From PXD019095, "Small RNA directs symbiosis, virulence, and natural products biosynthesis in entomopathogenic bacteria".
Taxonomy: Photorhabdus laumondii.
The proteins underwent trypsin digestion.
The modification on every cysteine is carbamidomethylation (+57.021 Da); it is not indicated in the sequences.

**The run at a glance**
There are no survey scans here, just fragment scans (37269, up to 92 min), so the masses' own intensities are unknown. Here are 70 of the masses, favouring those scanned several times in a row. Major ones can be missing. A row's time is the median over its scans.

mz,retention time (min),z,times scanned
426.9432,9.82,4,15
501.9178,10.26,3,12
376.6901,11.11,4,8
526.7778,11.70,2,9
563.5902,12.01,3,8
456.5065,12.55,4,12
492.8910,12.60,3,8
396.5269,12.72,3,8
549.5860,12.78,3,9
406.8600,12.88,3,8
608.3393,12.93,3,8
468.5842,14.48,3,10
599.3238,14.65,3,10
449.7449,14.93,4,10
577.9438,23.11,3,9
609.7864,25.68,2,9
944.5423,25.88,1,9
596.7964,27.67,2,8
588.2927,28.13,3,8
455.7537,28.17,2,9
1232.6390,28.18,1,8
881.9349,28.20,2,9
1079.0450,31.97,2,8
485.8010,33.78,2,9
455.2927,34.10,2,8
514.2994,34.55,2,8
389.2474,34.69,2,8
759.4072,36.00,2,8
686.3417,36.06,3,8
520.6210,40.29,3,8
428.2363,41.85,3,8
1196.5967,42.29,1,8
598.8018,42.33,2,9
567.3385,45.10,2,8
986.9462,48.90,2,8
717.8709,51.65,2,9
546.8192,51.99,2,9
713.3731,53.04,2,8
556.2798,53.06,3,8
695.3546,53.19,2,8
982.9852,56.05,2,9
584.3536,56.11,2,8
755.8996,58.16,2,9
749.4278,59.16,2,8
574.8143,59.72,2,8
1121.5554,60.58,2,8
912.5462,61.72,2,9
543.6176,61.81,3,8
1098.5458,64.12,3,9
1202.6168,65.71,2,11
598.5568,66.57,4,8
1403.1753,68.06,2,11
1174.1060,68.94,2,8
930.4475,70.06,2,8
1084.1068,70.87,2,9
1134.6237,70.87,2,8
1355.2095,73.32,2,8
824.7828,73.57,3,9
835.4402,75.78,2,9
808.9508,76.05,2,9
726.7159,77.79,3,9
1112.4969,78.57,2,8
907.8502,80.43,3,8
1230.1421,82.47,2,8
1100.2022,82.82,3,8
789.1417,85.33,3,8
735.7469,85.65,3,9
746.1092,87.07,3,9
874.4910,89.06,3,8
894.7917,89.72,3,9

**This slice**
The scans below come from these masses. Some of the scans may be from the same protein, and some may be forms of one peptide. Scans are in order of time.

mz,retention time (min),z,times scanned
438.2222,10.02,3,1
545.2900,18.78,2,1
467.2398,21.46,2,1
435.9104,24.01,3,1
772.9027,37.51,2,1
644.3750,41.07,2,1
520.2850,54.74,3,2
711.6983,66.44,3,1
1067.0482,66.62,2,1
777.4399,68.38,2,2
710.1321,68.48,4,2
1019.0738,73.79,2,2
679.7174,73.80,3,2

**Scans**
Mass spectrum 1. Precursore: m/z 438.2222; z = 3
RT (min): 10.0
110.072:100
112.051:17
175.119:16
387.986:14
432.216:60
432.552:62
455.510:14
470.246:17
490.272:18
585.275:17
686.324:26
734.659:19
Best hit: RYGLHTDASHR
How sure: probable
Peak assignments: y1 175.119, y4 470.246, y5 585.275, y6 686.324, b4 490.272, p-H2O^3 432.216, p-NH3^3 432.552, H immonium 110.072

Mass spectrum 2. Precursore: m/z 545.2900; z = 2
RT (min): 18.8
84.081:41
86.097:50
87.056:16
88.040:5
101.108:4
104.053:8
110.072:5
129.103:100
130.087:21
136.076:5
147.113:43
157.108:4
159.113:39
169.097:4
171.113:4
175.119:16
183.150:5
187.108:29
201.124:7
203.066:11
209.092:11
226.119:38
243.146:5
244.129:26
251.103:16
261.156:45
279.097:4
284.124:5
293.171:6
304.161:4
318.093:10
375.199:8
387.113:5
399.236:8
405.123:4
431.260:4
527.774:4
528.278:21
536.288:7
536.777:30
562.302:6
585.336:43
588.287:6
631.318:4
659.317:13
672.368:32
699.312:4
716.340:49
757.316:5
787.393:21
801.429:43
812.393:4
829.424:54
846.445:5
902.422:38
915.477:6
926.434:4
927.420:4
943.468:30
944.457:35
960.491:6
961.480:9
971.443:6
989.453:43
Best hit: RLEEMGLNK
How sure: secure
Protein: Asparagine--tRNA ligase (asnS, Q7N622)
Peak assignments: y1 147.113, y2 261.156, y4 431.260, y5 562.302, b3 399.236, b4 528.278, b5 659.317, b6 716.340, b7 829.424, b8 943.468, y1-H2O 129.103, y1-NH3 130.087, y2-H2O 243.146, y2-NH3 244.129, b6-NH3 699.312, b7-NH3 812.393, b8-NH3 926.434, a5 631.318, a7 801.429, a8 915.477, p-H2O^2 536.288, p-NH3^2 536.777, K-NH3 immonium 84.081, L/I immonium 86.097, N immonium 87.056, K immonium 101.108, M immonium 104.053, b8+i 944.457
Another precursor seems to contribute: VSDDSPLAER, 2+, precursor 544.76. Ions: y1 175.119, b2 187.108, y2 304.161, y3 375.199, y5 585.336, y6 672.368, y7 787.393, y8 902.422, y9 989.453

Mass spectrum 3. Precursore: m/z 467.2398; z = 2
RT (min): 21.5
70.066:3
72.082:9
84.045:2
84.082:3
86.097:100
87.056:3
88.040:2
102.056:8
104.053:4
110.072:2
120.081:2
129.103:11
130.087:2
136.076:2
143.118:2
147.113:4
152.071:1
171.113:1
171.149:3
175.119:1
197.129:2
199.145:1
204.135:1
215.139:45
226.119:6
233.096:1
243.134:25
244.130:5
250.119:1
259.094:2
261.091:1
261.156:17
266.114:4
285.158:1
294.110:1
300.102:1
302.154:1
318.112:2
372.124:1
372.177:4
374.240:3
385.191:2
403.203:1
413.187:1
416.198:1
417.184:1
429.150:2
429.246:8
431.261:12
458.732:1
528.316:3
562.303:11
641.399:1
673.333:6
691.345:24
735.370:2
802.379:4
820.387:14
Against scan 2, the neutral mass is about 156.10 Da lighter. Recurring here: that scan's y1, y2, y4 and y5. Shifted by that mass: scan 2's b3 to 243.134 (b2 here), b4 to 372.177 (b3 here).
Best hit: LEEMGLNK
How sure: secure
Protein: Asparagine--tRNA ligase (asnS, Q7N622)
Peak assignments: y1 147.113, y2 261.156, y3 374.240, y4 431.261, y5 562.303, y6 691.345, y7 820.387, b2 243.134, b3 372.177, y1-H2O 129.103, y1-NH3 130.087, y2-NH3 244.130, y7-H2O 802.379, a2 215.139, internal-GL-CO 143.118, internal-GL 171.113, internal-EM-CO 233.096, internal-EE 259.094, internal-EM 261.091, internal-GLN 285.158, internal-EMG-H2O 300.102, internal-MGL 302.154, internal-EMG 318.112, internal-MGLN 416.198, E-H2O immonium 84.045, K-NH3 immonium 84.082, L/I immonium 86.097, N immonium 87.056, E immonium 102.056, M immonium 104.053

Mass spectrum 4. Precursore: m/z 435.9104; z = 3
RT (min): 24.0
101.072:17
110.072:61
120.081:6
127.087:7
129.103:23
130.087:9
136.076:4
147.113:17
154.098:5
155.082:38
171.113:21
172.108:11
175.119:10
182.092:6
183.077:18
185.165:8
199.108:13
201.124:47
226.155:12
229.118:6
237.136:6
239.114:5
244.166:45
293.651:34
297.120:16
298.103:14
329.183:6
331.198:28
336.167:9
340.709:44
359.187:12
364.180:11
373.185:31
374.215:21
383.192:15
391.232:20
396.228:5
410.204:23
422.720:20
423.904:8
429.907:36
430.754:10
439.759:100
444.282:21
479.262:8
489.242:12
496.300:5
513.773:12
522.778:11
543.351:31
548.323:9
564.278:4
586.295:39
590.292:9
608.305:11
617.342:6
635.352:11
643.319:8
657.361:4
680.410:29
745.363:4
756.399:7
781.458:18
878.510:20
Best hit: QADIPTHVISPK
How sure: secure
Protein: Phosphoribosylglycinamide formyltransferase (purN, A0A6L9JIR8)
Peak assignments: y1 147.113, y2 244.166, y3 331.198, y4 444.282, y5 543.351, y6 680.410, y6^2 340.709, y7 781.458, y7^2 391.232, y8 878.510, y8^2 439.759, y9^2 496.300, y1-H2O 129.103, y1-NH3 130.087, y2-H2O 226.155, y8-H2O^2 430.754, b2-H2O 182.092, b2-NH3 183.077, b3-H2O 297.120, b3-NH3 298.103, b4-H2O 410.204, b6-H2O 608.305, b7-H2O 745.363, b7-H2O^2 373.185, b8-H2O^2 422.720, b9-H2O^2 479.262, b10-H2O^2 522.778, a1 101.072, a2 172.108, p-H2O^3 429.907, internal-PT-CO 171.113, internal-PT 199.108, internal-IS 201.124, internal-DI 229.118, internal-HV 237.136, internal-TH 239.114, internal-PTH 336.167, internal-PTHVI 548.323, internal-PTHVIS 635.352, H immonium 110.072

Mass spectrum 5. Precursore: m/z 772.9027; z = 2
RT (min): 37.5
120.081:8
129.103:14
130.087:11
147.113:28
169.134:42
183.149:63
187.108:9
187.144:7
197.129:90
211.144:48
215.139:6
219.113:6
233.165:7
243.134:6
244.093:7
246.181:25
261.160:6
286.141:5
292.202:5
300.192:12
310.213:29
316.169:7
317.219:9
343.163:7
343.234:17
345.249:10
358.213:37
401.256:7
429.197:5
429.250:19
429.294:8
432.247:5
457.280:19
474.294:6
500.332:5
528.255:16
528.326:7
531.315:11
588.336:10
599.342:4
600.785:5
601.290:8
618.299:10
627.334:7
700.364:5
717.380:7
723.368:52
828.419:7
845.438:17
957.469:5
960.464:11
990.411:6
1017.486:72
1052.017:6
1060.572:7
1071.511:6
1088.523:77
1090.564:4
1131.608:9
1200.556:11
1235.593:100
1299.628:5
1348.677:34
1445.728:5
Best hit: VPIFAGDQENEVVK
How sure: secure
Protein: Phosphoribosylglycinamide formyltransferase (purN, A0A6L9JIR8)
Peak assignments: y1 147.113, y2 246.181, y3 345.249, y4 474.294, y5 588.336, y6 717.380, y7 845.438, y8 960.464, y9 1017.486, y10 1088.523, y11 1235.593, y11^2 618.299, y12 1348.677, y13 1445.728, y13^2 723.368, b2 197.129, b3 310.213, b4 457.280, b7 700.364, b8 828.419, b9 957.469, b10 1071.511, b11 1200.556, b12 1299.628, y1-H2O 129.103, y1-NH3 130.087, b3-H2O 292.202, a2 169.134, internal-PI-CO 183.149, internal-PI 211.144, internal-FA 219.113, internal-IF-CO 233.165, internal-DQ 244.093, internal-IF 261.160, internal-NEV 343.163, internal-PIF 358.213, internal-PIFA 429.250, internal-PIFAGD 601.290, F immonium 120.081

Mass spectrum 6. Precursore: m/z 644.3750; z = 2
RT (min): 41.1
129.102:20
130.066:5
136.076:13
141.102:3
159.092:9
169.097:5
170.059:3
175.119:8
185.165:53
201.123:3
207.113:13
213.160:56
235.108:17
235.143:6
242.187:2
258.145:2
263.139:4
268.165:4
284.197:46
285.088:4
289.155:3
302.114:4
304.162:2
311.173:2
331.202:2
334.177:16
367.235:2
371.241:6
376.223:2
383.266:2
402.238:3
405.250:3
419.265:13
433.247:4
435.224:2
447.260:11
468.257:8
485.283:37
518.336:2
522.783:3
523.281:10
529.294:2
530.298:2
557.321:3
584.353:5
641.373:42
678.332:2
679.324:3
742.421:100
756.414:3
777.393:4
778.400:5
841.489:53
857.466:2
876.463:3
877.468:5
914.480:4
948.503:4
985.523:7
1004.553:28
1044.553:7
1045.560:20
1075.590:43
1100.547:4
Best hit: LVAYVTGVPNVR
How sure: secure
Protein: Asparagine--tRNA ligase (asnS, Q7N622)
Peak assignments: y1 175.119, y4 485.283, y5 584.353, y6 641.373, y7 742.421, y8 841.489, y9 1004.553, y10 1075.590, b2 213.160, b3 284.197, b4 447.260, y4-NH3 468.257, y10-H2O^2 529.294, a2 185.165, a4 419.265, internal-VT 201.123, internal-AY-CO 207.113, internal-AY 235.108, internal-YV-CO 235.143, internal-VTG 258.145, internal-YV 263.139, internal-VPN 311.173, internal-VAY 334.177, internal-VAYV 433.247, internal-AYVT 435.224, Y immonium 136.076

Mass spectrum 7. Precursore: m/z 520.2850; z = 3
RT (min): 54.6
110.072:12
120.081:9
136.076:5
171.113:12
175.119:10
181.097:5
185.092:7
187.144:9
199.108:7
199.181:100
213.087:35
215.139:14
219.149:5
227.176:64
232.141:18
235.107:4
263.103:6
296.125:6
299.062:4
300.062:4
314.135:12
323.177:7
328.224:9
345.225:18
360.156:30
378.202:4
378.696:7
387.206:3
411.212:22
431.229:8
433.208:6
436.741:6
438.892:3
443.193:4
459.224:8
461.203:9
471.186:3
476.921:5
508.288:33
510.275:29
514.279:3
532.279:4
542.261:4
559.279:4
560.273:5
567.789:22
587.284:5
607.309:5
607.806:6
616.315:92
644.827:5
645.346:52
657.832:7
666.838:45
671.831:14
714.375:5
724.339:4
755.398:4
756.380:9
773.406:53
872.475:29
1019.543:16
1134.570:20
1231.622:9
Best hit: ILTPDFVQHYLGR
How sure: secure
Protein: Phosphoribosylglycinamide formyltransferase (purN, A0A6L9JIR8)
Peak assignments: y1 175.119, y2 232.141, y3 345.225, y4 508.288, y5 645.346, y5^2 323.177, y6 773.406, y6^2 387.206, y7 872.475, y7^2 436.741, y8 1019.543, y8^2 510.275, y9 1134.570, y9^2 567.789, y10 1231.622, y10^2 616.315, y10^3 411.212, y11^2 666.838, b2 227.176, b3 328.224, y6-NH3 756.380, y6-NH3^2 378.696, y9-NH3^2 559.279, y10-H2O^2 607.309, y11-H2O^2 657.832, y12-H2O^2 714.375, a2 199.181, p-H2O^3 514.279, internal-LG 171.113, internal-TP-H2O 181.097, internal-PD-CO 185.092, internal-LT-CO 187.144, internal-TP 199.108, internal-PD 213.087, internal-LT 215.139, internal-DF-CO 235.107, internal-DF 263.103, internal-TPD-H2O 296.125, internal-TPD 314.135, internal-PDF 360.156, internal-PDFV 459.224, internal-TPDF 461.203, internal-PDFVQ 587.284, internal-PDFVQH 724.339, H immonium 110.072, F immonium 120.081, Y immonium 136.076, y10-H2O^2+i 607.806

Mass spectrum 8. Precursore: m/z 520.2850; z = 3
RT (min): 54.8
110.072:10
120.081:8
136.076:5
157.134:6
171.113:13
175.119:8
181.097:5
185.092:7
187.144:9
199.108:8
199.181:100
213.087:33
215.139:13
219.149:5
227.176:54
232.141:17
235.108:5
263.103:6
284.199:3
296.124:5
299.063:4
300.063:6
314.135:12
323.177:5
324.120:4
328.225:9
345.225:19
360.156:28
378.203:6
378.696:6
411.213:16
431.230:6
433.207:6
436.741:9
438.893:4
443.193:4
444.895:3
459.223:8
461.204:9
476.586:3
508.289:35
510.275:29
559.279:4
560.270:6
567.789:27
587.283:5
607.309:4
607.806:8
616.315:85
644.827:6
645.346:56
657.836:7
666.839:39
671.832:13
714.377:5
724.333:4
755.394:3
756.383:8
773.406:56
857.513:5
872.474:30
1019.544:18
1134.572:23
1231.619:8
The same precursor as scan 7 and at about the same time. Recurring here: that scan's y8, y8^2, y9, y9^2, y10, y10^2, y10^3 and y11^2.
Best hit: ILTPDFVQHYLGR
How sure: secure
Protein: Phosphoribosylglycinamide formyltransferase (purN, A0A6L9JIR8)
Peak assignments: y1 175.119, y2 232.141, y3 345.225, y4 508.289, y5 645.346, y5^2 323.177, y6 773.406, y7 872.474, y7^2 436.741, y8 1019.544, y8^2 510.275, y9 1134.572, y9^2 567.789, y10 1231.619, y10^2 616.315, y10^3 411.213, y11^2 666.839, y11^3 444.895, b2 227.176, b3 328.225, y6-NH3 756.383, y6-NH3^2 378.696, y9-NH3^2 559.279, y10-H2O^2 607.309, y11-H2O^2 657.836, y12-H2O^2 714.377, a2 199.181, internal-LG 171.113, internal-TP-H2O 181.097, internal-PD-CO 185.092, internal-LT-CO 187.144, internal-TP 199.108, internal-PD 213.087, internal-LT 215.139, internal-DF-CO 235.108, internal-DF 263.103, internal-TPD-H2O 296.124, internal-TPD 314.135, internal-PDF 360.156, internal-PDFV 459.223, internal-TPDF 461.204, internal-PDFVQ 587.283, internal-PDFVQH 724.333, H immonium 110.072, F immonium 120.081, Y immonium 136.076

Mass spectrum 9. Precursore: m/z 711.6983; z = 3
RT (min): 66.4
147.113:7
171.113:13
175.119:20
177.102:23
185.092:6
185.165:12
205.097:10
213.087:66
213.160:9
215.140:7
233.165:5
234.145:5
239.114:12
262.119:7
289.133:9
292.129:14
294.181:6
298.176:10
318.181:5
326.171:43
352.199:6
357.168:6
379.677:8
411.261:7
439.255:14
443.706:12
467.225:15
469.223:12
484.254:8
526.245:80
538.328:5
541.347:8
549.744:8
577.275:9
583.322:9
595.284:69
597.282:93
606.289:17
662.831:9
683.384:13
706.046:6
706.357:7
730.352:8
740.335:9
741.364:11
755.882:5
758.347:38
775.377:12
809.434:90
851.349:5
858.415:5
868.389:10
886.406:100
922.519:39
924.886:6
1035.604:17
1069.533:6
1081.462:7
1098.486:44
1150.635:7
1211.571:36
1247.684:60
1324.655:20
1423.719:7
Best hit: HTIDQYQPDLLVLAGYMR
How sure: secure
Protein: Phosphoribosylglycinamide formyltransferase (purN, A0A6L9JIR8)
Peak assignments: y1 175.119, y3 469.223, y4 526.245, y5 597.282, y7 809.434, y8 922.519, y9 1035.604, y10 1150.635, y11 1247.684, b2 239.114, b3 352.199, b4 467.225, b5 595.284, b6 758.347, b6^2 379.677, b7 886.406, b7^2 443.706, b9 1098.486, b9^2 549.744, b10 1211.571, b10^2 606.289, b11 1324.655, b11^2 662.831, b12 1423.719, y2-NH3 289.133, b5-H2O 577.275, b6-H2O 740.335, b7-H2O 868.389, b9-NH3 1081.462, a6 730.352, a7 858.415, internal-PD-CO 185.092, internal-LV-CO 185.165, internal-PD 213.087, internal-LV 213.160, internal-TI 215.140, internal-QY 292.129, internal-PDL 326.171, internal-PDLL 439.255, internal-PDLLV 538.328

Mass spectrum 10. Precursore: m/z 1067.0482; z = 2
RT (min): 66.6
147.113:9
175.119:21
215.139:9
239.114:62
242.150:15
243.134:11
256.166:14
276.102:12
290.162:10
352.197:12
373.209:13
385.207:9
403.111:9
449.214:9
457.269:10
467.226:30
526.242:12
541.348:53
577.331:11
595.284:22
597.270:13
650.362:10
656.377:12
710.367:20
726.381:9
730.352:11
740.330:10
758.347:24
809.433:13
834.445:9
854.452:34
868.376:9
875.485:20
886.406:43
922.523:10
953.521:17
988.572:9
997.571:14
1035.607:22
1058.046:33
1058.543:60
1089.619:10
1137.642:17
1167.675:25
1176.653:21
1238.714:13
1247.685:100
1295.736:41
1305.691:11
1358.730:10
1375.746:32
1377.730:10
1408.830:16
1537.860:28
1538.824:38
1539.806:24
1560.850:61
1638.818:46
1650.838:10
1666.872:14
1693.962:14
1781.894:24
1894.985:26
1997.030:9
The same neutral mass as scan 9, at another charge and at about the same time. Shared peaks include scan 9's b6, b7, y1, y4, y7, y8, y9 and y11.
Best hit: HTIDQYQPDLLVLAGYMR
How sure: secure
Protein: Phosphoribosylglycinamide formyltransferase (purN, A0A6L9JIR8)
Peak assignments: y1 175.119, y4 526.242, y6 710.367, y7 809.433, y8 922.523, y9 1035.607, y11 1247.685, y12 1375.746, y13 1538.824, y14 1666.872, y15 1781.894, y16 1894.985, b2 239.114, b3 352.197, b4 467.226, b5 595.284, b6 758.347, b7 886.406, y12-NH3 1358.730, b4-H2O 449.214, b6-H2O 740.330, a6 730.352, p-H2O^2 1058.046, p-NH3^2 1058.543, internal-TI 215.139, internal-LAG 242.150, y13+i 1539.806

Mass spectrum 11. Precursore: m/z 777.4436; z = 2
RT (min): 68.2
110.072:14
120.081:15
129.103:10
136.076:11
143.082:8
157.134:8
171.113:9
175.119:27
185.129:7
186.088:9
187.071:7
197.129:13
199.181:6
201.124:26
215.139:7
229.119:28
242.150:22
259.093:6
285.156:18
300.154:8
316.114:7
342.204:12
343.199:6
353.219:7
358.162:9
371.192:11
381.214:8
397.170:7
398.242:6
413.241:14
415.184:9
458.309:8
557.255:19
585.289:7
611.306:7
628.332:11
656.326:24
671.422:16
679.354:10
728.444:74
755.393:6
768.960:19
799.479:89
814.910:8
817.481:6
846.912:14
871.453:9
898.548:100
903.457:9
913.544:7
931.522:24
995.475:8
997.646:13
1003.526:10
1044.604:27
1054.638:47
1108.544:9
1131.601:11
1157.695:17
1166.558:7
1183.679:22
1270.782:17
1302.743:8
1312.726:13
Best hit: AAVEEGVVAGGGVALVR
How sure: probable
Protein: Chaperonin GroEL (groEL, Q7MAZ7)
Peak assignments: y1 175.119, y4 458.309, y7 671.422, y8 728.444, y9 799.479, y10 898.548, y12 1054.638, y13 1183.679, y14 1312.726, b2 143.082, b3 242.150, b4 371.192, b6 557.255, b7 656.326, b8 755.393, a4 343.199, a7 628.332, internal-AL-CO 157.134, internal-AV 171.113, internal-AL 185.129, internal-EG 187.071, internal-VE-CO 201.124, internal-VE 229.119, internal-EE 259.093, internal-AVE 300.154, internal-EEG 316.114, internal-VEE 358.162, internal-VEEG 415.184
Another precursor seems to contribute: QGVLLLNTVLTVER, 2+, precursor 777.97. Ions: b2 186.088, b3 285.156, b4 398.242, y7 817.481, y8 931.522, y9 1044.604, y10 1157.695, y11 1270.782

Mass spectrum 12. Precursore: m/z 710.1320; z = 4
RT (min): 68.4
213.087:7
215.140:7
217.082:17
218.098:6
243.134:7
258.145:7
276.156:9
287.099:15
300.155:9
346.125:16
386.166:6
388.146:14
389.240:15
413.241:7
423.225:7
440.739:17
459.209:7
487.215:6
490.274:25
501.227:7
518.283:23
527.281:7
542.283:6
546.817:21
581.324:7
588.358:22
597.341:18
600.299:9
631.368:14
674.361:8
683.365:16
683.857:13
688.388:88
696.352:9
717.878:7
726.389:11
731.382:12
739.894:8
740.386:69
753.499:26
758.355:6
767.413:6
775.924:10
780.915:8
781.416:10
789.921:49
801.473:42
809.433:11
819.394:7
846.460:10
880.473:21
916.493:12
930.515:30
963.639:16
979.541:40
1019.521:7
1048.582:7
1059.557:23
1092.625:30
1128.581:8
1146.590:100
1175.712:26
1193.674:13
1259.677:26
Best hit: no peptide assigned

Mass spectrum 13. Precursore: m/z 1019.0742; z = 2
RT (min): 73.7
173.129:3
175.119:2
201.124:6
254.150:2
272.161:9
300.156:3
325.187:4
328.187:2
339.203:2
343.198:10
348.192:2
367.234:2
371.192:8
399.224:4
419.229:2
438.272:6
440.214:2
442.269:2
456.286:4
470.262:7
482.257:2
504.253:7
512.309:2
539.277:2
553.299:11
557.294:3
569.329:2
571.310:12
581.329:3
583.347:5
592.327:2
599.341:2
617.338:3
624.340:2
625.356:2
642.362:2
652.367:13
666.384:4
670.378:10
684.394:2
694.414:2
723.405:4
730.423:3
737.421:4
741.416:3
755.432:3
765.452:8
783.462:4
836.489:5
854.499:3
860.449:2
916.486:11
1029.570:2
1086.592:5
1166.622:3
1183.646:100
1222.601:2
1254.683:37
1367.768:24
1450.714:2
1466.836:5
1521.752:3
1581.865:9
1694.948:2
Best hit: TVAALDVLAPGIGEIIGGSQR
How sure: secure
Protein: Asparagine--tRNA ligase (asnS, Q7N622)
Peak assignments: y1 175.119, y5 504.253, y6 617.338, y7 730.423, y9 916.486, y10 1029.570, y11 1086.592, y12 1183.646, y12^2 592.327, y13 1254.683, y14 1367.768, y15 1466.836, y16 1581.865, y17 1694.948, b2 201.124, b3 272.161, b4 343.198, b5 456.286, b6 571.310, b7 670.378, b8 783.462, b9 854.499, y12-NH3 1166.622, b3-H2O 254.150, b4-H2O 325.187, b5-H2O 438.272, b6-H2O 553.299, b7-H2O 652.367, b8-H2O 765.452, b9-H2O 836.489, a2 173.129, internal-ALD 300.156, internal-LDV 328.187, internal-LAPG 339.203, internal-AALD 371.192, internal-ALDV 399.224
Another precursor seems to contribute: TFVAVADLNTFAAAAAAVCR, 2+, precursor 1020.03. Ions: b3 348.192, b4 419.229, y9 860.449, y12 1222.601, y14 1450.714, y15 1521.752

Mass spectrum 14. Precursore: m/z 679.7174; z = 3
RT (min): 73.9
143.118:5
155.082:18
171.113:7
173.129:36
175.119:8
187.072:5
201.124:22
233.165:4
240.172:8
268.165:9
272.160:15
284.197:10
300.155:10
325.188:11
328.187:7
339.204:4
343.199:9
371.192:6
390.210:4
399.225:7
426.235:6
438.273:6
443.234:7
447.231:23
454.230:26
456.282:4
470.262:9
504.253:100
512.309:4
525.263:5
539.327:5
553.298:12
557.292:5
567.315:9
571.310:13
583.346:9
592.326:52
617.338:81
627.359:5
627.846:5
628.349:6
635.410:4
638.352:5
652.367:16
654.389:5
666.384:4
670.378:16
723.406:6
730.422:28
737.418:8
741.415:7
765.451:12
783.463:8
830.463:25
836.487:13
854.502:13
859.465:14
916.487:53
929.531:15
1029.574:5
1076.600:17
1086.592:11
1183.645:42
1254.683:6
Same neutral mass as scan 13, in a different charge state and at about the same time. Shared peaks include that scan's y6, y7, y9, y10, y11, y12, y12^2 and y13.
Best hit: TVAALDVLAPGIGEIIGGSQR
How sure: secure
Protein: Asparagine--tRNA ligase (asnS, Q7N622)
Peak assignments: y1 175.119, y3 390.210, y4 447.231, y5 504.253, y6 617.338, y7 730.422, y8 859.465, y9 916.487, y10 1029.574, y11 1086.592, y12 1183.645, y12^2 592.326, y13 1254.683, y13^2 627.846, b2 201.124, b3 272.160, b4 343.199, b5 456.282, b6 571.310, b7 670.378, b8 783.463, b9 854.502, b4-H2O 325.188, b5-H2O 438.273, b6-H2O 553.298, b7-H2O 652.367, b8-H2O 765.451, b9-H2O 836.487, a2 173.129, internal-PG 155.082, internal-GE 187.072, internal-PGI 268.165, internal-ALD 300.155, internal-LDV 328.187, internal-LAPG 339.204, internal-AALD 371.192, internal-ALDV 399.225, internal-PGIGE 454.230, internal-PGIGEI 567.315, y13^2+i 628.349
Another precursor seems to contribute: GLIFVGLDIIGDK, 2+, precursor 680.40. Ions: b2 171.113, b3 284.197, y8 830.463, y9 929.531, y10 1076.600

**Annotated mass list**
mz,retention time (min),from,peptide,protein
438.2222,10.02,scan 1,RYGLHTDASHR,-
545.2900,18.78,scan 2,RLEEMGLNK,asnS
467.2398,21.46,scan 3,LEEMGLNK,asnS
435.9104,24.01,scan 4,QADIPTHVISPK,purN
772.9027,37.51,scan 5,VPIFAGDQENEVVK,purN
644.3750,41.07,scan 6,LVAYVTGVPNVR,asnS
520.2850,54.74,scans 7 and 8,ILTPDFVQHYLGR,purN
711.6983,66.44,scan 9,HTIDQYQPDLLVLAGYMR,purN
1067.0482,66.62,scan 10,HTIDQYQPDLLVLAGYMR,purN
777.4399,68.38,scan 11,AAVEEGVVAGGGVALVR,groEL
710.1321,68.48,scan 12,unlabelled,-
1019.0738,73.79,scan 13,TVAALDVLAPGIGEIIGGSQR,asnS
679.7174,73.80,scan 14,TVAALDVLAPGIGEIIGGSQR,asnS

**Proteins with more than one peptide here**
- Scans 2, 3, 6, 13 and 14: 4 peptides of Asparagine--tRNA ligase (asnS, Q7N622). These scans cover residues 376-396, 406-414 and 441-452 of its 466 residues.
- Scans 4, 5, 7, 8, 9 and 10: 4 peptides of Phosphoribosylglycinamide formyltransferase (purN, A0A6L9JIR8). These scans cover residues 49-60, 74-104 and 155-168 of its 212 residues.